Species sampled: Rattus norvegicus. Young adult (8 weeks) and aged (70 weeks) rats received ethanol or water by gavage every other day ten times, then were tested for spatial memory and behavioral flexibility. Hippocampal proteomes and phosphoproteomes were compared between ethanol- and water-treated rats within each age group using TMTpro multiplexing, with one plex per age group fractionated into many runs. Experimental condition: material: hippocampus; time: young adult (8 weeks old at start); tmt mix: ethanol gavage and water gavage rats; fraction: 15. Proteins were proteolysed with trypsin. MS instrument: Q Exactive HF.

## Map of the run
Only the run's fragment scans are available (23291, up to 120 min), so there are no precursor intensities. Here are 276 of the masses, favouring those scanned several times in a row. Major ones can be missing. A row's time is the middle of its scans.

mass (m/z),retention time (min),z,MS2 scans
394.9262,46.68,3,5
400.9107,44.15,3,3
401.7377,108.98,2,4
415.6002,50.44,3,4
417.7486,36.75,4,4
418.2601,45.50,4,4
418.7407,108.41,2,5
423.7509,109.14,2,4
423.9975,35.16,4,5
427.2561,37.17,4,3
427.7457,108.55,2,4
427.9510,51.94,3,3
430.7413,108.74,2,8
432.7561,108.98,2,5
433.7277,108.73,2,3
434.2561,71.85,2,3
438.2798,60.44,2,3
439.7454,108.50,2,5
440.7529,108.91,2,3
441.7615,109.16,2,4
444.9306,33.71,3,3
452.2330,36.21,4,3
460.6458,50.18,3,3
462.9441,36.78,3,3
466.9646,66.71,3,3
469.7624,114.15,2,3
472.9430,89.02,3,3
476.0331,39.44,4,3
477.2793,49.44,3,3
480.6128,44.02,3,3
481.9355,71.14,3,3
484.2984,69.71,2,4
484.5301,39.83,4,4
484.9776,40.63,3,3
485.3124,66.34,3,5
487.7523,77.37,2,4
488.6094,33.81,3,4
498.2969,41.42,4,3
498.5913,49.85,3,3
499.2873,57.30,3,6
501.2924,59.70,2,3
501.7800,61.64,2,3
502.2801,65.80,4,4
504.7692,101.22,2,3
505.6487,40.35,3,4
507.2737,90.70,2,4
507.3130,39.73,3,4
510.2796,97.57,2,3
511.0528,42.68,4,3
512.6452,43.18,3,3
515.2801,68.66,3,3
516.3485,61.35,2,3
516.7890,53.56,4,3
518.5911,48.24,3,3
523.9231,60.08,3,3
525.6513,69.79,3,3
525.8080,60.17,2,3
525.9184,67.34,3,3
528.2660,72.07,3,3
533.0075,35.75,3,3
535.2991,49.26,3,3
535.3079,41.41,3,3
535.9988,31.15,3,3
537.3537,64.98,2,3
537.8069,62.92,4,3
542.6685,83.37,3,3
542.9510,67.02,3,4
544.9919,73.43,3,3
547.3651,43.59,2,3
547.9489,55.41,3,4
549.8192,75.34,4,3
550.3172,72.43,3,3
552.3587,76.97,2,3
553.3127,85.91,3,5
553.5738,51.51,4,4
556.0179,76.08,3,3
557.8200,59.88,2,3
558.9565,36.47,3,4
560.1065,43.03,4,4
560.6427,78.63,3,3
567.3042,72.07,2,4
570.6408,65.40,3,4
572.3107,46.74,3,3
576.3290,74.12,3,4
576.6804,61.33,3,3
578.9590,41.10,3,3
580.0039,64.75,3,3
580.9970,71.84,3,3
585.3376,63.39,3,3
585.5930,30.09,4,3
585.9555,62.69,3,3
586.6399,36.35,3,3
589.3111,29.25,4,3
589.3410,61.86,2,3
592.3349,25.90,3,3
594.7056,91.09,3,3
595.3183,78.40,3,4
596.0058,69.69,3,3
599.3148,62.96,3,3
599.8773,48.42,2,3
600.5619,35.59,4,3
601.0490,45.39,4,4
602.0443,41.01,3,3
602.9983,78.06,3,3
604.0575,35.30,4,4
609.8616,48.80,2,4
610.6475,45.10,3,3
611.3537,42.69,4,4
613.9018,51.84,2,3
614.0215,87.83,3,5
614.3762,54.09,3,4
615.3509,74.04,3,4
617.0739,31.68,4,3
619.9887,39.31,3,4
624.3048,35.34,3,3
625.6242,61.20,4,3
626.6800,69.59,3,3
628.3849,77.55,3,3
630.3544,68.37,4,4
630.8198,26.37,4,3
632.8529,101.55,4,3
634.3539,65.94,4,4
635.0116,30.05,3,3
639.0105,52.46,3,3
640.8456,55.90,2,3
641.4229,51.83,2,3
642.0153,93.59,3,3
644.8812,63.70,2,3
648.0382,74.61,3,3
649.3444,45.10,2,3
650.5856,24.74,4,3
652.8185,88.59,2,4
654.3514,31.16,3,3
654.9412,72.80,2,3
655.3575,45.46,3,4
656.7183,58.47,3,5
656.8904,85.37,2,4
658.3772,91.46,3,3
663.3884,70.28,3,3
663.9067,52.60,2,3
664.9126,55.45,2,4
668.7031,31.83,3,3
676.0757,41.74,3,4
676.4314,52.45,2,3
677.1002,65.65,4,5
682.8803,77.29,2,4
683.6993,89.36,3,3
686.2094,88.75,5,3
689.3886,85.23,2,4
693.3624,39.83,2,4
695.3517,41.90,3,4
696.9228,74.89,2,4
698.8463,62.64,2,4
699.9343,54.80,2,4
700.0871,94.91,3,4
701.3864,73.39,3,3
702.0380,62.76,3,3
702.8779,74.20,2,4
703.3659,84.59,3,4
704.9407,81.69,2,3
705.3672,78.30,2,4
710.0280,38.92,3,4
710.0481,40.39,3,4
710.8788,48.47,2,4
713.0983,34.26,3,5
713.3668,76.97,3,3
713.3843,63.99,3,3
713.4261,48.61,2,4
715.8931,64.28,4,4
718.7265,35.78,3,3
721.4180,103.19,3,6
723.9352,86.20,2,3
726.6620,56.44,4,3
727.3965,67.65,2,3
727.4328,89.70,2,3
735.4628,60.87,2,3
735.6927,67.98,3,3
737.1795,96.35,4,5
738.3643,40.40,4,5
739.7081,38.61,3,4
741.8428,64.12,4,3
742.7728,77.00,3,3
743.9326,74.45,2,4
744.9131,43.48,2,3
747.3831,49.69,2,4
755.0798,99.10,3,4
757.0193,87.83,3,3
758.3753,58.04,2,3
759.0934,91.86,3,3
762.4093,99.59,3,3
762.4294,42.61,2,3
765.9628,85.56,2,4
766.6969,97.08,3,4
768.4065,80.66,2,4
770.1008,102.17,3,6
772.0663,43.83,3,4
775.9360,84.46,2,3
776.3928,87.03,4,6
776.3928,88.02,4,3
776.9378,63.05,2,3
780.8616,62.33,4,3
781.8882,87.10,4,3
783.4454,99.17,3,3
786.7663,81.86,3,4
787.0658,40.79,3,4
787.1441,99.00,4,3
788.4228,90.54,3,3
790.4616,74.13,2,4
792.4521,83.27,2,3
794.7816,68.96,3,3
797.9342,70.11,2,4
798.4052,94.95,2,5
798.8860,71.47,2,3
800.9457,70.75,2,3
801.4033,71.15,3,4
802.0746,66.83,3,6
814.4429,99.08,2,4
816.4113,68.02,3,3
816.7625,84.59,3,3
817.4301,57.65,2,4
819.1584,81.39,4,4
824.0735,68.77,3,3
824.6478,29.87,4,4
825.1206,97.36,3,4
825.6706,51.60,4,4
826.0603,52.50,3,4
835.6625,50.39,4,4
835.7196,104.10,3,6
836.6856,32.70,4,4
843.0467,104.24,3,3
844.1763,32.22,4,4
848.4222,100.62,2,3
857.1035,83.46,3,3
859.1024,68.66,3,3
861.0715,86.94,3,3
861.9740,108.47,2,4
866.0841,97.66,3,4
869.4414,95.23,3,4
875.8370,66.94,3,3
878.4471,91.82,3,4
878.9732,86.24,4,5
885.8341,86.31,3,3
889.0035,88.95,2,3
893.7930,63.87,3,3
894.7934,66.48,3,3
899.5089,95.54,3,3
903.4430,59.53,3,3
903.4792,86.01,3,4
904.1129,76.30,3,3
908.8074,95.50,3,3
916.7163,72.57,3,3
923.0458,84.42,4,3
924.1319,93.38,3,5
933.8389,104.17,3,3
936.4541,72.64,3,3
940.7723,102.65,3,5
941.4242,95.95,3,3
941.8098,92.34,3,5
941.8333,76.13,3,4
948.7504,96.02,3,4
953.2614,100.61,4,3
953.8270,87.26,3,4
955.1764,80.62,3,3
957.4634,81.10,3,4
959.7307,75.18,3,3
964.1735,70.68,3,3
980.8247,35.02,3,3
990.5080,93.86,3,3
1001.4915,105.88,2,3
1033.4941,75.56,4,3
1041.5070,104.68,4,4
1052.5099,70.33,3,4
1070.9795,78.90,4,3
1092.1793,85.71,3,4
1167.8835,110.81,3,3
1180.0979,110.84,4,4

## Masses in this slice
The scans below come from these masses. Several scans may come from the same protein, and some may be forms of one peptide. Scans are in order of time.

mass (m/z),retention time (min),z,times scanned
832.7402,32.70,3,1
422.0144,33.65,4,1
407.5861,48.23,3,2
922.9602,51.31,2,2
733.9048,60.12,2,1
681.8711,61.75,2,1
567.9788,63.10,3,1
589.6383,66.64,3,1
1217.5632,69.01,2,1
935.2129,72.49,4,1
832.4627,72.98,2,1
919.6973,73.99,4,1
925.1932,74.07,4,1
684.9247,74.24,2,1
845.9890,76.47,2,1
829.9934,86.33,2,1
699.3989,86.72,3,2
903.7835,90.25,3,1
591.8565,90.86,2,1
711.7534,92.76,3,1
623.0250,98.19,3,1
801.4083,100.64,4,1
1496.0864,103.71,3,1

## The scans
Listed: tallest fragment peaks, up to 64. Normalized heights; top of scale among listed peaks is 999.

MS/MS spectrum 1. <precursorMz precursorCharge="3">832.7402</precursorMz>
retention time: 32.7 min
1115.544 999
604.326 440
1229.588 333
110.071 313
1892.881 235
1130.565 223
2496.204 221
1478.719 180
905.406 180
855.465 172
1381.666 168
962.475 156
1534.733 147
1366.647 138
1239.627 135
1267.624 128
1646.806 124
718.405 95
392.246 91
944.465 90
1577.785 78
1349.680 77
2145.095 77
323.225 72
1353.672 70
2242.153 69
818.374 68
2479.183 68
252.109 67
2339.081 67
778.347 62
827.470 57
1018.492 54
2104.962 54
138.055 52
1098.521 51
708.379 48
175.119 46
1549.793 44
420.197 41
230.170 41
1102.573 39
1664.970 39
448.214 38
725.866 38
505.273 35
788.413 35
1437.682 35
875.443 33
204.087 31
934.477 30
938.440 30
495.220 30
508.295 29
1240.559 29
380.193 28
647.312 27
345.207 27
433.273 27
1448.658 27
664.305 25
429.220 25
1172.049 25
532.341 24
Fragment ions: [(175.12, "y1 +R"), (448.21, "y4 +GSE"), (647.31, "y6 +AQ"), (818.37, "y8 +GN"), (905.41, "y9 +S"), (1018.49, "y10 +L"), (1115.54, "y11 +P"), (1229.59, "y12 +N"), (1366.65, "y13 +H"), (1437.68, "y14 +A"), (1534.73, "y15 +P"), (1892.88, "y19"), (2104.96, "y21 +PD"), (392.25, "b1 +[+304.2071]-S"), (604.33, "b3 +PD"), (788.41, "b5 +PS"), (875.44, "b6 +S"), (962.48, "b7 +S"), (1130.57, "b9 +PA"), (1267.62, "b10 +H"), (1381.67, "b11 +N"), (1478.72, "b12 +P"), (1098.52, "y11-NH3"), (938.44, "y19-NH3^2"), (944.47, "b7-H2O"), (934.48, "a7"), (1102.57, "a9"), (1239.63, "a10"), (1353.67, "a11"), (2496.20, "p"), (252.11, "internal HN"), (420.20, "internal PAHN"), (110.07, "H immonium")]
Match: [+304.2071]-SPDPSSSPAHNPLSGNAQGSER, probability 99%

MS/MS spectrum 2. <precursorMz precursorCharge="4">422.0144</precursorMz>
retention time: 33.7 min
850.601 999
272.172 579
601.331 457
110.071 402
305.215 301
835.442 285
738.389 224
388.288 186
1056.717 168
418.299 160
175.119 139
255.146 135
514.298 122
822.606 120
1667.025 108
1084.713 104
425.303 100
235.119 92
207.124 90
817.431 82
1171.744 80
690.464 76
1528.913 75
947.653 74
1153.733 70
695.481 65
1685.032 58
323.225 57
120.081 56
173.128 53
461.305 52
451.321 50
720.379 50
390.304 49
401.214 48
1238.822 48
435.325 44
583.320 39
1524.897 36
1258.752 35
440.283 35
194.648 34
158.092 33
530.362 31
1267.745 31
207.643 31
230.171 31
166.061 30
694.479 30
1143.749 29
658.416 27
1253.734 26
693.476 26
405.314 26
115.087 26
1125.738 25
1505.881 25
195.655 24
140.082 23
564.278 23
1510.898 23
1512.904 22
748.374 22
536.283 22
Fragment ions: [(175.12, "y1 +R"), (272.17, "y2 +P"), (401.21, "y3 +E"), (514.30, "y4 +L"), (601.33, "y5 +S"), (738.39, "y6 +H"), (835.44, "y7 +P"), (1267.75, "y8 +K[+304.2071]"), (418.30, "b1 +[+304.2071]-L"), (850.60, "b2 +K[+304.2071]"), (947.65, "b3 +P"), (1084.71, "b4 +H"), (1171.74, "b5 +S"), (158.09, "y1-NH3"), (255.15, "y2-NH3"), (583.32, "y5-H2O"), (720.38, "y6-H2O"), (817.43, "y7-H2O"), (1153.73, "b5-H2O"), (390.30, "a1"), (822.61, "a2"), (1056.72, "a4"), (1143.75, "a5"), (1685.03, "p"), (207.12, "internal PH-CO"), (235.12, "internal PH"), (530.36, "internal K[+304.2071]P"), (564.28, "internal PHSLE"), (110.07, "H immonium"), (305.22, "whole tag")]
Match: [+304.2071]-LK[+304.2071]PHSLEPR, probability 99%

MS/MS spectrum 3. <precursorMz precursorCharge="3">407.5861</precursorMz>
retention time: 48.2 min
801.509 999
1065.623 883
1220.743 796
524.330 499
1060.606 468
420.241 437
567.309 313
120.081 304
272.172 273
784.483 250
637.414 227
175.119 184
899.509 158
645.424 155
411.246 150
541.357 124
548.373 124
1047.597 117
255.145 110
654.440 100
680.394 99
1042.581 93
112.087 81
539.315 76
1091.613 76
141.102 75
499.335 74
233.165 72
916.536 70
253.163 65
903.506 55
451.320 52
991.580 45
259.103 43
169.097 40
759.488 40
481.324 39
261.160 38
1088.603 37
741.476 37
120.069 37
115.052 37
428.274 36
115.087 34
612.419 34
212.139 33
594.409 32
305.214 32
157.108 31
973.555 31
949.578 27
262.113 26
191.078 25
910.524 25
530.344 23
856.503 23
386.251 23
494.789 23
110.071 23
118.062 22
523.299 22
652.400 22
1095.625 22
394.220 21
Fragment ions: [(175.12, "y1 +R"), (272.17, "y2 +P"), (428.27, "y3 +R"), (541.36, "y4 +L"), (654.44, "y5 +L"), (801.51, "y6 +F"), (420.24, "b1 +[+304.2071]-D"), (567.31, "b2 +F"), (680.39, "b3 +L"), (949.58, "b5 +LR"), (157.11, "y1-H2O"), (255.15, "y2-NH3"), (411.25, "y3-NH3"), (524.33, "y4-NH3"), (637.41, "y5-NH3"), (784.48, "y6-NH3"), (539.32, "a2"), (652.40, "a3"), (1220.74, "p"), (233.17, "internal FL-CO"), (261.16, "internal FL"), (530.34, "internal FLLR"), (112.09, "R-NH3 immonium"), (120.08, "F immonium"), (305.21, "whole tag")]
Match: [+304.2071]-DFLLRPR, probability 99%

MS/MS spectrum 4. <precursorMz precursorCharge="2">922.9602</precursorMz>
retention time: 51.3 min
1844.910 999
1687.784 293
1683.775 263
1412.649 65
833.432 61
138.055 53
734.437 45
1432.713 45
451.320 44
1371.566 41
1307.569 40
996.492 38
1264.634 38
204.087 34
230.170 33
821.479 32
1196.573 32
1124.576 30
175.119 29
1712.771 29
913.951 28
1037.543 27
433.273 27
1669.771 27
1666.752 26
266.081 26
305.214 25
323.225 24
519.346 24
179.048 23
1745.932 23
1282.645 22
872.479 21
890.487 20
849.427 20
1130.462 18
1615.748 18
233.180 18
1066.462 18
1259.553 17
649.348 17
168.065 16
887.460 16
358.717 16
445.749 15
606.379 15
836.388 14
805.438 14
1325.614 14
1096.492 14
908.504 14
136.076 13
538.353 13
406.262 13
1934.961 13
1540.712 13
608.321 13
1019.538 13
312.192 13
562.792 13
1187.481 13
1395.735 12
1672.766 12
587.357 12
Fragment ions: [(175.12, "y1 +R"), (996.49, "y8"), (1196.57, "y10 +AE"), (1325.61, "y11 +E"), (1412.65, "y12 +S"), (433.27, "b1 +[+304.2071]-Q"), (649.35, "b3 +SE"), (849.43, "b5 +AE"), (1096.49, "b7 +SC[+57.0215]"), (1259.55, "b8 +Y"), (913.95, "p-H2O^2"), (1844.91, "p"), (136.08, "Y immonium"), (305.21, "whole tag")]
Match: [+304.2071]-QSEAESC[+57.0215]YINIAR, probability 90%

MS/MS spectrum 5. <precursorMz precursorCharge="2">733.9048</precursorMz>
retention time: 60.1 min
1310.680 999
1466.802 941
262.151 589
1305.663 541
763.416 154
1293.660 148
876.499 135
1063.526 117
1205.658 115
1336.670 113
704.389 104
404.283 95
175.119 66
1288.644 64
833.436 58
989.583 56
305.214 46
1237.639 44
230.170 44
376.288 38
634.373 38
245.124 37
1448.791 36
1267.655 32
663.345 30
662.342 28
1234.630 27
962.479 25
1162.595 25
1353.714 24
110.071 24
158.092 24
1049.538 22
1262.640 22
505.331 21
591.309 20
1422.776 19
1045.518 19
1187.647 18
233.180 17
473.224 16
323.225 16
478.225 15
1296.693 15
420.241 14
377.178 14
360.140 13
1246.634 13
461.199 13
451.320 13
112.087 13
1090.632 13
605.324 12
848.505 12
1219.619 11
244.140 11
Fragment ions: [(175.12, "y1 +R"), (262.15, "y2 +S"), (377.18, "y3 +D"), (478.23, "y4 +T"), (591.31, "y5 +L"), (704.39, "y6 +L"), (833.44, "y7 +E"), (962.48, "y8 +E"), (1063.53, "y9 +T"), (404.28, "b1 +[+304.2071]-V"), (505.33, "b2 +T"), (634.37, "b3 +E"), (763.42, "b4 +E"), (876.50, "b5 +L"), (989.58, "b6 +L"), (1090.63, "b7 +T"), (1205.66, "b8 +D"), (158.09, "y1-NH3"), (244.14, "y2-H2O"), (245.12, "y2-NH3"), (461.20, "y4-NH3"), (1045.52, "y9-H2O"), (1187.65, "b8-H2O"), (376.29, "a1"), (848.51, "a5"), (1466.80, "p"), (360.14, "internal TEE"), (473.22, "internal TEEL"), (112.09, "R-NH3 immonium"), (305.21, "whole tag")]
Match: [+304.2071]-VTEELLTDSR, probability 99%

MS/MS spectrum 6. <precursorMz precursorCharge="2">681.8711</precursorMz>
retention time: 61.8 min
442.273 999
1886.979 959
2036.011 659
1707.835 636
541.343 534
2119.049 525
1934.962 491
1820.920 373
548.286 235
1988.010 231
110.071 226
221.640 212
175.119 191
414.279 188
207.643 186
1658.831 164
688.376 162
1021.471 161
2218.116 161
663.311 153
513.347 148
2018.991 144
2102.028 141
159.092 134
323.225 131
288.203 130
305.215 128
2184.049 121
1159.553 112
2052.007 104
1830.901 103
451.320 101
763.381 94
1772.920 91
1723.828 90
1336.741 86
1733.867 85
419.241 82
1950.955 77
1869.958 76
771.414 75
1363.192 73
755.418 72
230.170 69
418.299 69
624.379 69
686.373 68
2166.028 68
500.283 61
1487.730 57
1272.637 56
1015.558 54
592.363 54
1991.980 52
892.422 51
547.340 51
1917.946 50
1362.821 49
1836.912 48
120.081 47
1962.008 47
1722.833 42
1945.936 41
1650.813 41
Fragment ions: no assignments
Match: none found

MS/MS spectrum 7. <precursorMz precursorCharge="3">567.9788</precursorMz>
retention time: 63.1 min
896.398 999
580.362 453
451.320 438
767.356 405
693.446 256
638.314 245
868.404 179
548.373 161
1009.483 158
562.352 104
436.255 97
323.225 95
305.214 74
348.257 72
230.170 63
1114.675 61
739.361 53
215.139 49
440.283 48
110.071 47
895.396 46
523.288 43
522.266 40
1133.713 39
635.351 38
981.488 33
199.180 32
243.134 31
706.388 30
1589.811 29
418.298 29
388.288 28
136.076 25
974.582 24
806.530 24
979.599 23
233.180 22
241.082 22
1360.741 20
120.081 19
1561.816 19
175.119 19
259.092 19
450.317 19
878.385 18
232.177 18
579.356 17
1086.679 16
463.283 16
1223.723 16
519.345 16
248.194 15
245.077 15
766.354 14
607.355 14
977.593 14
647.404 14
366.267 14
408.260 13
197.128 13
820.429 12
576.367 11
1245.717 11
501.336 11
Fragment ions: [(451.32, "y1 +K[+304.2071]"), (580.36, "y2 +E"), (693.45, "y3 +L"), (806.53, "y4 +I"), (436.26, "b1 +[+304.2071]-M"), (523.29, "b2 +S"), (638.31, "b3 +D"), (767.36, "b4 +E"), (896.40, "b5 +E"), (1009.48, "b6 +I"), (562.35, "y2-H2O"), (878.39, "b5-H2O"), (408.26, "a1"), (739.36, "a4"), (868.40, "a5"), (981.49, "a6"), (215.14, "internal EI-CO"), (241.08, "internal EE-H2O"), (243.13, "internal EI"), (245.08, "internal DE"), (259.09, "internal EE"), (305.21, "whole tag")]
Match: [+304.2071]-MSDEEILEK[+304.2071], probability 99%

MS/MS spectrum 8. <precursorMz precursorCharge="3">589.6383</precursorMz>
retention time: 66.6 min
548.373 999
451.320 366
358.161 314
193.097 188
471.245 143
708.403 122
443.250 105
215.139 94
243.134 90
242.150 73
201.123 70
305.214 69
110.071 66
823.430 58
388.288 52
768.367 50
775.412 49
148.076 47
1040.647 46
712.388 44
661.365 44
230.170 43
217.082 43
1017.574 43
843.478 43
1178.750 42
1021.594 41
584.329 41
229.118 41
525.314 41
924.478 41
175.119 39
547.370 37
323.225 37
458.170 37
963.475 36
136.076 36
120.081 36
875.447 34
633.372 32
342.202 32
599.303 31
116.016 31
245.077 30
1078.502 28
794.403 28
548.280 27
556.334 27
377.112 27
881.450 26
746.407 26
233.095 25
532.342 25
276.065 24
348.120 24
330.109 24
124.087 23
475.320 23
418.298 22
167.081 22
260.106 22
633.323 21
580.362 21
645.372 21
Fragment ions: [(451.32, "y1 +K[+304.2071]"), (548.37, "y2 +P"), (708.40, "y3 +C[+57.0215]"), (823.43, "y4 +D"), (924.48, "y5 +T"), (243.13, "b2 +LE"), (358.16, "b3 +D"), (471.25, "b4 +I"), (584.33, "b5 +I"), (712.39, "b6 +Q"), (215.14, "a2"), (443.25, "a4"), (556.33, "a5"), (201.12, "internal DI-CO"), (217.08, "internal TD"), (229.12, "internal DI"), (233.10, "internal MT"), (242.15, "internal IQ"), (245.08, "internal ED"), (260.11, "internal QM"), (276.07, "internal DC[+57.0215]"), (330.11, "internal MTD-H2O"), (342.20, "internal DII"), (348.12, "internal MTD"), (377.11, "internal TDC[+57.0215]"), (305.21, "whole tag")]
Match: LEDIIQMTDC[+57.0215]PK[+304.2071], probability 99%

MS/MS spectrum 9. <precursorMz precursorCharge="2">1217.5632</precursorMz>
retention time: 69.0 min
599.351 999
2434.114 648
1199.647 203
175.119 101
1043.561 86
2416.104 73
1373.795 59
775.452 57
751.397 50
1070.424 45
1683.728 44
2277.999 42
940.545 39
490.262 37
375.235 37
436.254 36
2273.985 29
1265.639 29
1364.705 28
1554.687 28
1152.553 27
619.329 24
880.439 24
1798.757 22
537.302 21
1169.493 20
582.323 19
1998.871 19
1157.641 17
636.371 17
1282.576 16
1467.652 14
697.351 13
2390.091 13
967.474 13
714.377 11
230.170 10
Fragment ions: [(175.12, "y1 +R"), (375.24, "y3 +TV"), (490.26, "y4 +D"), (1070.42, "y9"), (1169.49, "y10 +V"), (1282.58, "y11 +L"), (1467.65, "y13 +GQ"), (1554.69, "y14 +S"), (1683.73, "y15 +E"), (1798.76, "y16 +D"), (1998.87, "y18 +TV"), (436.25, "b1 +[+304.2071]-M"), (537.30, "b2 +T"), (636.37, "b3 +V"), (751.40, "b4 +D"), (880.44, "b5 +E"), (967.47, "b6 +S"), (1152.55, "b8 +GQ"), (1265.64, "b9 +L"), (1364.71, "b10 +V"), (2434.11, "p")]
Match: [+304.2071]-MTVDESGQLVSC[+57.0215]SMDDTVR, probability 99%

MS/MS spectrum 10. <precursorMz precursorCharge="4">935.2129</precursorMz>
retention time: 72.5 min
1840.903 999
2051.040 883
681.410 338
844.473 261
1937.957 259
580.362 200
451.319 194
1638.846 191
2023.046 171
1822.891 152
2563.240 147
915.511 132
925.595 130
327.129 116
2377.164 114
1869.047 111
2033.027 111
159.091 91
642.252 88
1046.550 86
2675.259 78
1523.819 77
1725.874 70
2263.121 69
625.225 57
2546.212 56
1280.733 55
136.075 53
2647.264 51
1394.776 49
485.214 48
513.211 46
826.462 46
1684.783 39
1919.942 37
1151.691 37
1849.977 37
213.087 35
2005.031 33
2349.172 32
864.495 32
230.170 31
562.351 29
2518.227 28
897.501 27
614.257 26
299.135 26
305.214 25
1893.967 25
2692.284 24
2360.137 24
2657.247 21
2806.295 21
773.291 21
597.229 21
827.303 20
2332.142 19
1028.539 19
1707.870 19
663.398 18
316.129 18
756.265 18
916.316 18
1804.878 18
Fragment ions: [(451.32, "y1 +K[+304.2071]"), (580.36, "y2 +E"), (681.41, "y3 +T"), (844.47, "y4 +Y"), (915.51, "y5 +A"), (1046.55, "y6 +M"), (925.60, "b3 +[+304.2071]-STK[+304.2071]"), (1151.69, "b5 +PE"), (1280.73, "b6 +E"), (1394.78, "b7 +N"), (1523.82, "b8 +E"), (1638.85, "b9 +D"), (1725.87, "b10 +S"), (1840.90, "b11 +D"), (1937.96, "b12 +P"), (2051.04, "b13 +L"), (2263.12, "b15 +PD"), (2377.16, "b16 +N"), (2563.24, "b17 +W"), (2692.28, "b18 +E"), (562.35, "y2-H2O"), (663.40, "y3-H2O"), (826.46, "y4-H2O"), (897.50, "y5-H2O"), (1028.54, "y6-H2O"), (1707.87, "b10-H2O"), (1822.89, "b11-H2O"), (1919.94, "b12-H2O"), (2033.03, "b13-H2O"), (2360.14, "b16-NH3"), (2546.21, "b17-NH3"), (2675.26, "b18-NH3"), (2806.30, "b19-NH3"), (2023.05, "a13"), (2349.17, "a16"), (213.09, "internal DP"), (316.13, "internal WE"), (327.13, "internal PDN"), (513.21, "internal PDNW"), (642.25, "internal PDNWE"), (773.29, "internal PDNWEM"), (136.08, "Y immonium"), (159.09, "W immonium"), (305.21, "whole tag")]
Match: [+304.2071]-STK[+304.2071]PEENEDSDPLPDNWEMAYTEK[+304.2071], probability 99%

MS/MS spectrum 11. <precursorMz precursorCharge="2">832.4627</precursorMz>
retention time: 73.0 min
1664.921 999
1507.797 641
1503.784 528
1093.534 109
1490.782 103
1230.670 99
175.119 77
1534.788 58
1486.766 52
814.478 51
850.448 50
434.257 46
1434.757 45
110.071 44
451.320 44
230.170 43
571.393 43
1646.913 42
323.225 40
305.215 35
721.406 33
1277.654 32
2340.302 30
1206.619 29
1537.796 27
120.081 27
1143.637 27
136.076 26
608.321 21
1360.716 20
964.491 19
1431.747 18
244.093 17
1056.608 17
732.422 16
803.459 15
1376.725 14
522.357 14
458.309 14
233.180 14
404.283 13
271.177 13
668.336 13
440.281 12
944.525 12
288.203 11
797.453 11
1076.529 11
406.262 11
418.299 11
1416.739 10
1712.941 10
Fragment ions: [(175.12, "y1 +R"), (288.20, "y2 +L"), (458.31, "y4 +AV"), (571.39, "y5 +I"), (814.48, "y7 +NE"), (1056.61, "y9 +IE"), (1143.64, "y10 +S"), (1230.67, "y11 +S"), (434.26, "b1 +[+304.2071]-E"), (608.32, "b3 +SS"), (721.41, "b4 +I"), (850.45, "b5 +E"), (964.49, "b6 +N"), (1093.53, "b7 +E"), (1206.62, "b8 +I"), (1277.65, "b9 +A"), (1376.73, "b10 +V"), (271.18, "y2-NH3"), (797.45, "y7-NH3"), (406.26, "a1"), (305.22, "whole tag")]
Match: [+304.2071]-ESSIENEIAVLR, probability 99%

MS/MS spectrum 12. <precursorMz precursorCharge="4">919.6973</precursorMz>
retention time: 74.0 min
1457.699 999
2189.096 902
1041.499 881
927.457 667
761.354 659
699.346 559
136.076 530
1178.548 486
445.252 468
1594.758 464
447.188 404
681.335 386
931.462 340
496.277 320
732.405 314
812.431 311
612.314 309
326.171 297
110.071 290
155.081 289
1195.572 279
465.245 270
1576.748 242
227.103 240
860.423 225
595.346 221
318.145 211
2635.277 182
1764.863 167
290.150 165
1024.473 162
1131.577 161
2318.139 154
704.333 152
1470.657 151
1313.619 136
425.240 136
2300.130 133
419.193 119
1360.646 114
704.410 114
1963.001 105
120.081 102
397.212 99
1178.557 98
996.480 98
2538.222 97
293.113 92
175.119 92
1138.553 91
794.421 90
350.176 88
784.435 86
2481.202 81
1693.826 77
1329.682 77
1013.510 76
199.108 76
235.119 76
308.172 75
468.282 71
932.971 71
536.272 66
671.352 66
Fragment ions: [(175.12, "y1 +R"), (445.25, "y4 +GNV"), (704.33, "y7 +GSD"), (761.35, "y8 +G"), (860.42, "y9 +V"), (931.46, "y10 +A"), (1131.58, "y12 +TV"), (1360.65, "y15 +GGD"), (1457.70, "y16 +P"), (1594.76, "y17 +H"), (1693.83, "y18 +V"), (1764.86, "y19 +A"), (1963.00, "y21 +VV"), (2189.10, "y23 +PE"), (2318.14, "y24 +E"), (2481.20, "y25 +Y"), (2538.22, "y26 +G"), (2635.28, "y27 +P"), (465.25, "b1 +[+304.2071]-C[+57.0215]"), (612.31, "b2 +F"), (699.35, "b3 +S"), (812.43, "b4 +I"), (927.46, "b5 +D"), (1041.50, "b6 +N"), (1138.55, "b7 +P"), (1195.57, "b8 +G"), (1013.51, "y11-NH3"), (1576.75, "y17-H2O"), (2300.13, "y24-H2O"), (681.34, "b3-H2O"), (794.42, "b4-H2O"), (1024.47, "b6-NH3"), (1178.55, "b8-NH3"), (1470.66, "b10-NH3"), (1178.56, "b19-NH3^2"), (671.35, "a3"), (784.44, "a4"), (155.08, "internal PG"), (199.11, "internal EP-CO"), (227.10, "internal EP"), (235.12, "internal HP"), (293.11, "internal YE"), (308.17, "internal AVH"), (318.15, "internal PGY"), (326.17, "internal PEV"), (425.24, "internal PEVV"), (447.19, "internal PGYE"), (496.28, "internal PEVVA"), (595.35, "internal PEVVAV"), (110.07, "H immonium"), (120.08, "F immonium"), (136.08, "Y immonium")]
Match: [+304.2071]-C[+57.0215]FSIDNPGYEPEVVAVHPGGDTVAVGGSDGNVR, probability 99%

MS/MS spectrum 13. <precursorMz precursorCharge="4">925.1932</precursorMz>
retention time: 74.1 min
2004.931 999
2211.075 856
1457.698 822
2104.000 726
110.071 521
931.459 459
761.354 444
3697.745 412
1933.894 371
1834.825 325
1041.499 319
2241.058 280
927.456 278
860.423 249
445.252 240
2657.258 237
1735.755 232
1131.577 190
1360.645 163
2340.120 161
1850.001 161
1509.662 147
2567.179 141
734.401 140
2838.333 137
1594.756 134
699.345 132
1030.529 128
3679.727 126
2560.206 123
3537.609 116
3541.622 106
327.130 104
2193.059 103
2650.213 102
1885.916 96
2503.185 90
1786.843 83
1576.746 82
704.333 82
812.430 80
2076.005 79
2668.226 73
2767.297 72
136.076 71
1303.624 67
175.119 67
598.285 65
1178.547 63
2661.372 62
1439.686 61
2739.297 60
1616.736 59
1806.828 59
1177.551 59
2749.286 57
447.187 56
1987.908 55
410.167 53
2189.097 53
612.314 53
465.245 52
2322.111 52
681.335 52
Relative to scan 12, the neutral mass is about 21.98 Da heavier. The peaks in common include that scan's y7, y8, y9, y10, y12, y15, y16 and y17. Moved by the same mass: scan 12's y23 to 2211.08, y24 to 2340.12, y25 to 2503.19, y26 to 2560.21, y27 to 2657.26.
Fragment ions: [(175.12, "y1 +R"), (445.25, "y4 +GNV"), (704.33, "y7 +GSD"), (761.35, "y8 +G"), (860.42, "y9 +V"), (931.46, "y10 +A"), (1030.53, "y11 +V"), (1131.58, "y12 +T"), (1303.62, "y14 +GD"), (1360.65, "y15 +G"), (1457.70, "y16 +P"), (1594.76, "y17 +H"), (2211.08, "y23"), (2340.12, "y24 +E"), (2503.19, "y25 +Y"), (2560.21, "y26 +G"), (2657.26, "y27 +P"), (465.25, "b1 +[+304.2071]-C[+57.0215]"), (612.31, "b2 +F"), (699.35, "b3 +S"), (812.43, "b4 +I"), (927.46, "b5 +D"), (1041.50, "b6 +N"), (1735.76, "b12"), (1834.83, "b13 +V"), (1933.89, "b14 +V"), (2004.93, "b15 +A"), (2104.00, "b16 +V"), (2241.06, "b17 +H"), (2567.18, "b21"), (2668.23, "b22 +T"), (2767.30, "b23 +V"), (2838.33, "b24 +A"), (1439.69, "y16-H2O"), (1576.75, "y17-H2O"), (2193.06, "y23-H2O"), (2322.11, "y24-H2O"), (681.34, "b3-H2O"), (1178.55, "b8-NH3"), (1987.91, "b15-NH3"), (2650.21, "b22-H2O"), (2749.29, "b23-H2O"), (1806.83, "a13"), (2076.01, "a16"), (2739.30, "a23"), (3697.75, "p"), (327.13, "internal DNP"), (447.19, "internal PGYE"), (110.07, "H immonium"), (136.08, "Y immonium")]
Match: [+304.2071]-C[+57.0215]FSIDNPGYEPEVVAVHPGGDTVAVGGSDGNVR + a sodium ion in place of a proton (+21.982 Da) (site open), probability 90%

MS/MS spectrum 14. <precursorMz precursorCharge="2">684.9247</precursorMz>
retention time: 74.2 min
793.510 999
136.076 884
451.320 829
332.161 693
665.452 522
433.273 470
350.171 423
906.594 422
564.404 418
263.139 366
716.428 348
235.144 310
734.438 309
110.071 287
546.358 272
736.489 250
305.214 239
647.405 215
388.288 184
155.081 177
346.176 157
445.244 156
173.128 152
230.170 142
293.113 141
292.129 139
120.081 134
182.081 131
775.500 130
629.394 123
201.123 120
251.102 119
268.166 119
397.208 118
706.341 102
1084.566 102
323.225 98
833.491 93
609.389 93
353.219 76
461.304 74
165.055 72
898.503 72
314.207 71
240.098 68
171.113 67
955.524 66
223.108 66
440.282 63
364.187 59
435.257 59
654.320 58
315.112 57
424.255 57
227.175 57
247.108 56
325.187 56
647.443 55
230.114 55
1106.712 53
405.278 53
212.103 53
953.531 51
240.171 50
Fragment ions: [(451.32, "y1 +K[+304.2071]"), (564.40, "y2 +L"), (665.45, "y3 +T"), (736.49, "y4 +A"), (793.51, "y5 +G"), (906.59, "y6 +L"), (1106.71, "y8 +SI"), (263.14, "b2 +VY"), (350.17, "b3 +S"), (647.44, "y3-H2O"), (775.50, "y5-H2O"), (332.16, "b3-H2O"), (445.24, "b4-H2O"), (235.14, "a2"), (171.11, "internal LG"), (173.13, "internal SI-CO"), (201.12, "internal SI"), (212.10, "internal GAT-H2O"), (223.11, "internal YS-CO"), (227.18, "internal IL"), (230.11, "internal GAT"), (251.10, "internal YS"), (314.21, "internal SIL"), (346.18, "internal YSI-H2O"), (364.19, "internal YSI"), (136.08, "Y immonium"), (305.21, "whole tag")]
Match: VYSILGATLK[+304.2071], probability 99%

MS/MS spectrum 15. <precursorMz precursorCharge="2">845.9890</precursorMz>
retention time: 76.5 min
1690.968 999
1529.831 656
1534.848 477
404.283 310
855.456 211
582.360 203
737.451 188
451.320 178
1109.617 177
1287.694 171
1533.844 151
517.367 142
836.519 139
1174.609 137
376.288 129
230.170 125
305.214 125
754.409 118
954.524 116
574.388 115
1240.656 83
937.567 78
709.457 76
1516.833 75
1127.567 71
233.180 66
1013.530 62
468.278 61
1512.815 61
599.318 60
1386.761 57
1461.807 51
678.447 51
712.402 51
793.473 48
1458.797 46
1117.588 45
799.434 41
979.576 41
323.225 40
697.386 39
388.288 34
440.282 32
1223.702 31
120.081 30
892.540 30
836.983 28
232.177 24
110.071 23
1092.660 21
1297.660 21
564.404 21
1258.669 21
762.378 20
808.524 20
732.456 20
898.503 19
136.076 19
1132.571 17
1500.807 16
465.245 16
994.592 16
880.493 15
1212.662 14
Fragment ions: [(451.32, "y1 +K[+304.2071]"), (582.36, "y2 +M"), (697.39, "y3 +D"), (754.41, "y4 +G"), (855.46, "y5 +T"), (954.52, "y6 +V"), (1117.59, "y7 +Y"), (1174.61, "y8 +G"), (1287.69, "y9 +L"), (404.28, "b1 +[+304.2071]-V"), (517.37, "b2 +L"), (574.39, "b3 +G"), (737.45, "b4 +Y"), (836.52, "b5 +V"), (937.57, "b6 +T"), (994.59, "b7 +G"), (1109.62, "b8 +D"), (1240.66, "b9 +M"), (376.29, "a1"), (709.46, "a4"), (808.52, "a5"), (1212.66, "a9"), (836.98, "p-H2O^2"), (1690.97, "p"), (136.08, "Y immonium"), (305.21, "whole tag")]
Match: [+304.2071]-VLGYVTGDMK[+304.2071], probability 99%

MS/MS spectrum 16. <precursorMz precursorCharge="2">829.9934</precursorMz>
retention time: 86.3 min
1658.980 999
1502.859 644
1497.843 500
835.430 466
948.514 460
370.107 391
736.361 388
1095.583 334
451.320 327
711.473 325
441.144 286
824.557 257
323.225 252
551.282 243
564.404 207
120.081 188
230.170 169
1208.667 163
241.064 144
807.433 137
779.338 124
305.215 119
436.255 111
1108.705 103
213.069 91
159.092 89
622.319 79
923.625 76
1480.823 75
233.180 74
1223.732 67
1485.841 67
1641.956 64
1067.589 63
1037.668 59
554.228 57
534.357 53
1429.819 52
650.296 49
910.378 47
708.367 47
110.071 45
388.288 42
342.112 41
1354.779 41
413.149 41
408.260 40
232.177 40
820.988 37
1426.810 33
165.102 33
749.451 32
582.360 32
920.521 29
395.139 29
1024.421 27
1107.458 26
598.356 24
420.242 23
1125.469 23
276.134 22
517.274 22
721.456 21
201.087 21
Fragment ions: [(451.32, "y1 +K[+304.2071]"), (564.40, "y2 +L"), (711.47, "y3 +F"), (824.56, "y4 +L"), (923.63, "y5 +V"), (1037.67, "y6 +N"), (1108.71, "y7 +A"), (1223.73, "y8 +D"), (436.26, "b1 +[+304.2071]-M"), (551.28, "b2 +D"), (622.32, "b3 +A"), (736.36, "b4 +N"), (835.43, "b5 +V"), (948.51, "b6 +L"), (1095.58, "b7 +F"), (1208.67, "b8 +L"), (408.26, "a1"), (708.37, "a4"), (807.43, "a5"), (920.52, "a6"), (1067.59, "a7"), (820.99, "p-H2O^2"), (1658.98, "p"), (120.08, "F immonium"), (305.22, "whole tag")]
Match: [+304.2071]-MDANVLFLK[+304.2071], probability 99%

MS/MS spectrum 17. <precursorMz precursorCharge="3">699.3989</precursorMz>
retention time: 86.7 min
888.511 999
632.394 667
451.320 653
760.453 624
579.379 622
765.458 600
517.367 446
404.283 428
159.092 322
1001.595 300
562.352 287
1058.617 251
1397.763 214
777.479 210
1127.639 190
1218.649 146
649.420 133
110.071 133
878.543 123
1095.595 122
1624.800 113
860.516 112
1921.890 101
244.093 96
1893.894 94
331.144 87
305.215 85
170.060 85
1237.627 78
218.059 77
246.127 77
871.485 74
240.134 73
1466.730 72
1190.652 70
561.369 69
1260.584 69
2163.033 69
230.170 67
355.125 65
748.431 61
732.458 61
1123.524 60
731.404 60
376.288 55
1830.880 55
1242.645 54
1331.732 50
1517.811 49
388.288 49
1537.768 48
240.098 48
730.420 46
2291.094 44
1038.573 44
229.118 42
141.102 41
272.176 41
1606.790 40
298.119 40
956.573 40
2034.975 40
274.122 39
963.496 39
Fragment ions: [(451.32, "y1 +K[+304.2071]"), (579.38, "y2 +Q"), (765.46, "y3 +W"), (878.54, "y4 +L"), (1038.57, "y5 +C[+57.0215]"), (1095.60, "y6 +G"), (404.28, "b1 +[+304.2071]-V"), (517.37, "b2 +L"), (632.39, "b3 +D"), (760.45, "b4 +Q"), (888.51, "b5 +Q"), (1001.60, "b6 +L"), (1058.62, "b7 +G"), (1218.65, "b8 +C[+57.0215]"), (1331.73, "b9 +L"), (1517.81, "b10 +W"), (561.37, "y2-H2O"), (562.35, "y2-NH3"), (748.43, "y3-NH3"), (871.49, "b5-NH3"), (376.29, "a1"), (732.46, "a4"), (860.52, "a5"), (1190.65, "a8"), (218.06, "internal GC[+57.0215]"), (229.12, "internal LD"), (244.09, "internal DQ"), (246.13, "internal C[+57.0215]L-CO"), (274.12, "internal C[+57.0215]L"), (331.14, "internal LGC[+57.0215]"), (159.09, "W immonium"), (305.22, "whole tag")]
Match: [+304.2071]-VLDQQLGC[+57.0215]LWQK[+304.2071], probability 99%

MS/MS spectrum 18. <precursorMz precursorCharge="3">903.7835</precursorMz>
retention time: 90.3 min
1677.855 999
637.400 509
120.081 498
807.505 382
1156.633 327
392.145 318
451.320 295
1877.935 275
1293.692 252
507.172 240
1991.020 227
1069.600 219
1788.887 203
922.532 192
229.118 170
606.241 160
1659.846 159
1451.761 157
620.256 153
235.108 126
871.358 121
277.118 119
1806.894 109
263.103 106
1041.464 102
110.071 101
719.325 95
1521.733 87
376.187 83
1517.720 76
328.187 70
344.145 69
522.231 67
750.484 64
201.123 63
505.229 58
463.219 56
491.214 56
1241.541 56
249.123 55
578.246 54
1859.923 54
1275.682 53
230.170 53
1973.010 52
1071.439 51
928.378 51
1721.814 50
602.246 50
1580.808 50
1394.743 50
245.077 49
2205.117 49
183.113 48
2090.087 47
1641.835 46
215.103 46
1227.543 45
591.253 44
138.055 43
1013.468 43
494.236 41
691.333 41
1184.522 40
Fragment ions: [(451.32, "y1 +K[+304.2071]"), (637.40, "y2 +W"), (750.48, "y3 +I"), (807.51, "y4 +G"), (922.53, "y5 +D"), (1069.60, "y6 +F"), (1156.63, "y7 +S"), (1293.69, "y8 +H"), (1394.74, "y9 +T"), (1451.76, "y10 +G"), (1580.81, "y11 +E"), (1677.86, "y12 +P"), (1806.89, "y13 +E"), (1877.94, "y14 +A"), (1991.02, "y15 +I"), (2090.09, "y16 +V"), (2205.12, "y17 +D"), (229.12, "b2 +ID"), (376.19, "b3 +F"), (505.23, "b4 +E"), (620.26, "b5 +D"), (719.33, "b6 +V"), (1275.68, "y8-H2O"), (1659.85, "y12-H2O"), (1788.89, "y13-H2O"), (1859.92, "y14-H2O"), (1973.01, "y15-H2O"), (602.25, "b5-H2O"), (201.12, "a2"), (691.33, "a6"), (215.10, "internal DV"), (235.11, "internal SF"), (245.08, "internal ED"), (249.12, "internal FE-CO"), (263.10, "internal DF"), (277.12, "internal FE"), (328.19, "internal DVI"), (344.15, "internal EDV"), (392.15, "internal DFE"), (491.21, "internal FEDV"), (507.17, "internal DFED"), (522.23, "internal PEGTH"), (110.07, "H immonium"), (120.08, "F immonium")]
Match: IDFEDVIAEPEGTHSFDGIWK[+304.2071], probability 99%

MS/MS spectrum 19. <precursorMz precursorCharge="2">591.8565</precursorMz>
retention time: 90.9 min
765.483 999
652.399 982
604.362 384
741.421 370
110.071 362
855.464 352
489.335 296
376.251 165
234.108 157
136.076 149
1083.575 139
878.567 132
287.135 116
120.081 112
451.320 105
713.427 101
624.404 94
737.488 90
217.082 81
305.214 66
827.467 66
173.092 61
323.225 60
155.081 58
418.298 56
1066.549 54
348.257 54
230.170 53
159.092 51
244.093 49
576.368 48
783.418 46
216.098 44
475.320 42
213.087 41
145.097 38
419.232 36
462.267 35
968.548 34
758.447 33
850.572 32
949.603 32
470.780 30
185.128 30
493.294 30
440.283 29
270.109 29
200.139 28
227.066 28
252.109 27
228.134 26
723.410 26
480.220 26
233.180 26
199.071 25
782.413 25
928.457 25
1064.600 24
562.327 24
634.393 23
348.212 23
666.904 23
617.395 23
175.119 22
Fragment ions: [(234.11, "y2 +TN"), (376.25, "b1 +[+304.2071]-A"), (489.34, "b2 +L"), (652.40, "b3 +Y"), (765.48, "b4 +L"), (878.57, "b5 +I"), (949.60, "b6 +A"), (216.10, "y2-H2O"), (217.08, "y2-NH3"), (287.14, "y3-H2O"), (634.39, "b3-H2O"), (348.26, "a1"), (624.40, "a3"), (737.49, "a4"), (850.57, "a5"), (145.10, "internal AT-CO"), (155.08, "internal AT-H2O"), (173.09, "internal AT"), (185.13, "internal IA"), (136.08, "Y immonium"), (305.21, "whole tag")]
Match: [+304.2071]-ALYLIATN, probability 98%

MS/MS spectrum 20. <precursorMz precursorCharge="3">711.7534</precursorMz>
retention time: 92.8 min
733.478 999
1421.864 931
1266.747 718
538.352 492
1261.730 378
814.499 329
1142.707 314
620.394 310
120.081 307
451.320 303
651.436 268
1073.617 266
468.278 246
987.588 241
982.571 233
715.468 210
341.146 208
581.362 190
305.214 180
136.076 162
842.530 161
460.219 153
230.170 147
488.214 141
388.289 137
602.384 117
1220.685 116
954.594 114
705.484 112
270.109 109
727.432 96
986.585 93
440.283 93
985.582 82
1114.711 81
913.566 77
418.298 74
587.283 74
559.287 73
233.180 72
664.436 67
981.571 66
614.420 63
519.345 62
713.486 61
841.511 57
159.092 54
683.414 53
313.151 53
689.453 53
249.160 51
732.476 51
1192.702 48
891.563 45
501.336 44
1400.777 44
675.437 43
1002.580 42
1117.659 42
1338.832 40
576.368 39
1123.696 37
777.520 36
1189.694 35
Fragment ions: [(451.32, "y1 +K[+304.2071]"), (538.35, "y2 +S"), (651.44, "y3 +L"), (814.50, "y4 +Y"), (913.57, "y5 +V"), (1400.78, "y10"), (418.30, "b1 +[+304.2071]-L"), (519.35, "b2 +T"), (620.39, "b3 +T"), (733.48, "b4 +I"), (1002.58, "b7 +PN[+0.9840]G"), (1073.62, "b8 +A"), (1220.69, "b9 +F"), (501.34, "b2-H2O"), (602.38, "b3-H2O"), (715.47, "b4-H2O"), (705.48, "a4"), (270.11, "internal PN[+0.9840]G"), (341.15, "internal PN[+0.9840]GA"), (488.21, "internal PN[+0.9840]GAF"), (587.28, "internal PN[+0.9840]GAFV"), (120.08, "F immonium"), (136.08, "Y immonium"), (305.21, "whole tag")]
Match: [+304.2071]-LTTIPN[+0.9840]GAFVYLSK[+304.2071], probability 95%

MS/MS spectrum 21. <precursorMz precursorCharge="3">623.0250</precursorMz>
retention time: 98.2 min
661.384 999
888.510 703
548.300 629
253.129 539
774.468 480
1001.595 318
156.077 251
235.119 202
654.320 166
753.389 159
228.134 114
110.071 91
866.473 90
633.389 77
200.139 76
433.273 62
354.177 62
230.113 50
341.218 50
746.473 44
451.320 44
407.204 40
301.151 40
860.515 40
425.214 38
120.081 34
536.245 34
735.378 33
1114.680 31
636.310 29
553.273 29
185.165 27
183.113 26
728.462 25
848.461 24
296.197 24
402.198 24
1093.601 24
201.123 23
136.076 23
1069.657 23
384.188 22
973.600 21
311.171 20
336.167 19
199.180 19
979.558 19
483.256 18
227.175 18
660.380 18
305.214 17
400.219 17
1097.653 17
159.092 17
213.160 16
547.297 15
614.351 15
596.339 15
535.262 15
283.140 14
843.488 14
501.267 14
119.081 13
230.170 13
Fragment ions: [(156.08, "y1 +H"), (253.13, "y2 +P"), (354.18, "y3 +T"), (425.21, "y4 +A"), (553.27, "y5 +Q"), (654.32, "y6 +T"), (753.39, "y7 +V"), (866.47, "y8 +L"), (979.56, "y9 +L"), (1093.60, "y10 +N"), (433.27, "b1 +[+304.2071]-Q"), (548.30, "b2 +D"), (661.38, "b3 +L"), (774.47, "b4 +I"), (888.51, "b5 +N"), (1001.60, "b6 +L"), (1114.68, "b7 +L"), (235.12, "y2-H2O"), (336.17, "y3-H2O"), (407.20, "y4-H2O"), (535.26, "y5-H2O"), (536.25, "y5-NH3"), (636.31, "y6-H2O"), (735.38, "y7-H2O"), (848.46, "y8-H2O"), (1097.65, "b7-NH3"), (633.39, "a3"), (746.47, "a4"), (860.52, "a5"), (973.60, "a6"), (183.11, "internal VT-H2O"), (185.17, "internal LV-CO"), (199.18, "internal LI-CO"), (200.14, "internal IN-CO"), (201.12, "internal VT"), (213.16, "internal LV"), (227.18, "internal LI"), (228.13, "internal IN"), (230.11, "internal TQ"), (283.14, "internal TQA-H2O"), (301.15, "internal TQA"), (341.22, "internal LIN"), (400.22, "internal VTQA"), (402.20, "internal TQAT"), (110.07, "H immonium"), (305.21, "whole tag")]
Match: [+304.2071]-QDLINLLVTQATPH, probability 99%

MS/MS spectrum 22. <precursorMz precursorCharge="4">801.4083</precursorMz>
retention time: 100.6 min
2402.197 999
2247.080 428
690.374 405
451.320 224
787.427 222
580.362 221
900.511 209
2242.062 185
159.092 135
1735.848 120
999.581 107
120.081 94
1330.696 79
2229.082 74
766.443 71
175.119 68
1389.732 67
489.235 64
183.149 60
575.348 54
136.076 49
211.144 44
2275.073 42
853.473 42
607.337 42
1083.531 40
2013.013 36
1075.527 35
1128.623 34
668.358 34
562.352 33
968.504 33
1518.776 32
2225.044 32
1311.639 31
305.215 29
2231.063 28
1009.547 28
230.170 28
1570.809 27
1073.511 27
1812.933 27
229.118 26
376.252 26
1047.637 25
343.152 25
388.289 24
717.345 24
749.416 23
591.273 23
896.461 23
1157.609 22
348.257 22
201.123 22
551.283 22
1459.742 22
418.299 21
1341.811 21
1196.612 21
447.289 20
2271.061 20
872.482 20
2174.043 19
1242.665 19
Fragment ions: [(451.32, "y1 +K[+304.2071]"), (580.36, "y2 +E"), (766.44, "y3 +W"), (853.47, "y4 +S"), (968.50, "y5 +D"), (1083.53, "y6 +D"), (1196.61, "y7 +L"), (1311.64, "y8 +D"), (376.25, "b1 +[+304.2071]-A"), (447.29, "b2 +A"), (575.35, "b4 +GA"), (690.37, "b5 +D"), (787.43, "b6 +P"), (900.51, "b7 +L"), (999.58, "b8 +V"), (1128.62, "b9 +E"), (1242.67, "b10 +N"), (1389.73, "b11 +F"), (1518.78, "b12 +E"), (562.35, "y2-H2O"), (749.42, "y3-NH3"), (348.26, "a1"), (183.15, "internal PL-CO"), (201.12, "internal VE-CO"), (211.14, "internal PL"), (229.12, "internal VE"), (489.24, "internal PLYD"), (717.35, "internal PLYDLD"), (120.08, "F immonium"), (136.08, "Y immonium"), (159.09, "W immonium"), (305.22, "whole tag")]
Match: [+304.2071]-AAGADPLVENFEPLYDLDDSWEK[+304.2071], probability 99%

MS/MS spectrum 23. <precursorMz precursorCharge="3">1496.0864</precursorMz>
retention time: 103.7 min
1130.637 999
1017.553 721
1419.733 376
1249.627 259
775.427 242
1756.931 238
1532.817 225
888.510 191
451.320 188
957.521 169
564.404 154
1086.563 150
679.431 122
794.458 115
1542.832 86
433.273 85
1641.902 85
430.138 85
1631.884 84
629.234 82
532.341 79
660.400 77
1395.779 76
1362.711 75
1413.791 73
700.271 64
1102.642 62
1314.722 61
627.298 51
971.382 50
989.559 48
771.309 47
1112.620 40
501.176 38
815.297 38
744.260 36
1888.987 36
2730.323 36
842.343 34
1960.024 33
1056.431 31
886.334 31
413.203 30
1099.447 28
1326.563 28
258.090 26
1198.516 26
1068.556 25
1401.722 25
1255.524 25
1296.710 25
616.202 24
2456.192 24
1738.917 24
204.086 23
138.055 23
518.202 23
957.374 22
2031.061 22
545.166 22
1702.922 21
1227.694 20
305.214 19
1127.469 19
Fragment ions: [(451.32, "y1 +K[+304.2071]"), (564.40, "y2 +L"), (679.43, "y3 +D"), (794.46, "y4 +D"), (957.52, "y5 +Y"), (1086.56, "y6 +E"), (1249.63, "y7 +Y"), (1362.71, "y8 +L"), (1419.73, "y9 +G"), (1532.82, "y10 +L"), (1631.88, "y11 +V"), (1702.92, "y12 +A"), (1888.99, "y14 +EG"), (1960.02, "y15 +A"), (2031.06, "y16 +A"), (2730.32, "y23"), (433.27, "b1 +[+304.2071]-Q"), (532.34, "b2 +V"), (660.40, "b3 +Q"), (775.43, "b4 +D"), (888.51, "b5 +L"), (1017.55, "b6 +E"), (1130.64, "b7 +L"), (1227.69, "b8 +P"), (1314.72, "b9 +S"), (1413.79, "b10 +V"), (1542.83, "b11 +E"), (1641.90, "b12 +V"), (1756.93, "b13 +D"), (2456.19, "b20"), (1068.56, "y6-H2O"), (1401.72, "y9-H2O"), (1112.62, "b7-H2O"), (1296.71, "b9-H2O"), (1395.78, "b10-H2O"), (1738.92, "b13-H2O"), (989.56, "a6"), (1102.64, "a7"), (258.09, "internal PC[+57.0215]"), (413.20, "internal PSVE"), (430.14, "internal DPC[+57.0215]G"), (501.18, "internal PC[+57.0215]GDA"), (627.30, "internal PSVEVD"), (629.23, "internal PC[+57.0215]GDAQ"), (305.21, "whole tag")]
Match: [+304.2071]-QVQDLELPSVEVDPC[+57.0215]GDAQAAAEGAVLGLYEYDDLK[+304.2071], probability 99%

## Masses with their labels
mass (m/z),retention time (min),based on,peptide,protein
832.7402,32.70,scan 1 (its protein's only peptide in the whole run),[+304.2071]-SPDPSSSPAHNPLSGNAQGSER,Map3k13 (rests on one peptide)
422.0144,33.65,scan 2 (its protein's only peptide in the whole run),[+304.2071]-LK[+304.2071]PHSLEPR,Unk (rests on one peptide)
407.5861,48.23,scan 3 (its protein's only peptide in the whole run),[+304.2071]-DFLLRPR,Nedd4l (rests on one peptide)
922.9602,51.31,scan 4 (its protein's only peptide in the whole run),[+304.2071]-QSEAESC[+57.0215]YINIAR,Ptpn3 (rests on one peptide)
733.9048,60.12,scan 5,[+304.2071]-VTEELLTDSR,Srp68
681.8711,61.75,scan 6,unknown,-
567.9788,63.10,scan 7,[+304.2071]-MSDEEILEK[+304.2071],Pak1
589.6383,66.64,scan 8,LEDIIQMTDC[+57.0215]PK[+304.2071],Rasgrf2
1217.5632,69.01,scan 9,[+304.2071]-MTVDESGQLVSC[+57.0215]SMDDTVR,Wdr1
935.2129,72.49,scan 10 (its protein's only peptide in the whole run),[+304.2071]-STK[+304.2071]PEENEDSDPLPDNWEMAYTEK[+304.2071],Magi2 (rests on one peptide)
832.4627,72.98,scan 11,[+304.2071]-ESSIENEIAVLR,Camk1d
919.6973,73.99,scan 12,[+304.2071]-C[+57.0215]FSIDNPGYEPEVVAVHPGGDTVAVGGSDGNVR,Wdr1
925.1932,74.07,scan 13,"[+304.2071]-C[+57.0215]FSIDNPGYEPEVVAVHPGGDTVAVGGSDGNVR plus a sodium ion in place of a proton (+21.982 Da), site not determined",Wdr1
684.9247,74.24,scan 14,VYSILGATLK[+304.2071],Wdr1
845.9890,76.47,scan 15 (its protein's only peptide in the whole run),[+304.2071]-VLGYVTGDMK[+304.2071],Slc14a1 (rests on one peptide)
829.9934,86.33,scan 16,[+304.2071]-MDANVLFLK[+304.2071],Sult4a1
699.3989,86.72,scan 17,[+304.2071]-VLDQQLGC[+57.0215]LWQK[+304.2071],Wdr1
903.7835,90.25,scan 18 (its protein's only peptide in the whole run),IDFEDVIAEPEGTHSFDGIWK[+304.2071],Cav1 (rests on one peptide)
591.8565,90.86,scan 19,[+304.2071]-ALYLIATN,Pak1 (or a close relative)
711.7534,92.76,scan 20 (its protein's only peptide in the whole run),[+304.2071]-LTTIPN[+0.9840]GAFVYLSK[+304.2071],Lrrc4c (rests on one peptide)
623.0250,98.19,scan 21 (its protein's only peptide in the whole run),[+304.2071]-QDLINLLVTQATPH,Pgap1 (rests on one peptide)
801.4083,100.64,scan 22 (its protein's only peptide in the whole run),[+304.2071]-AAGADPLVENFEPLYDLDDSWEK[+304.2071],Nfkb1 (rests on one peptide)
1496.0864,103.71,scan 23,[+304.2071]-QVQDLELPSVEVDPC[+57.0215]GDAQAAAEGAVLGLYEYDDLK[+304.2071],Lap3

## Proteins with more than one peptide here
- Scans 7 and 19: 2 peptides of Serine/threonine-protein kinase PAK 1 (Pak1, P35465). These scans cover residues 247-255 and 471-478 of its 544 residues. 1 of the peptides could also come from a close relative.
- Scans 9, 12, 13, 14 and 17: 4 peptides of WD repeat-containing protein 1 (Wdr1, Q5RKI0). These scans cover residues 278-289, 371-389 and 438-480 of its 606 residues.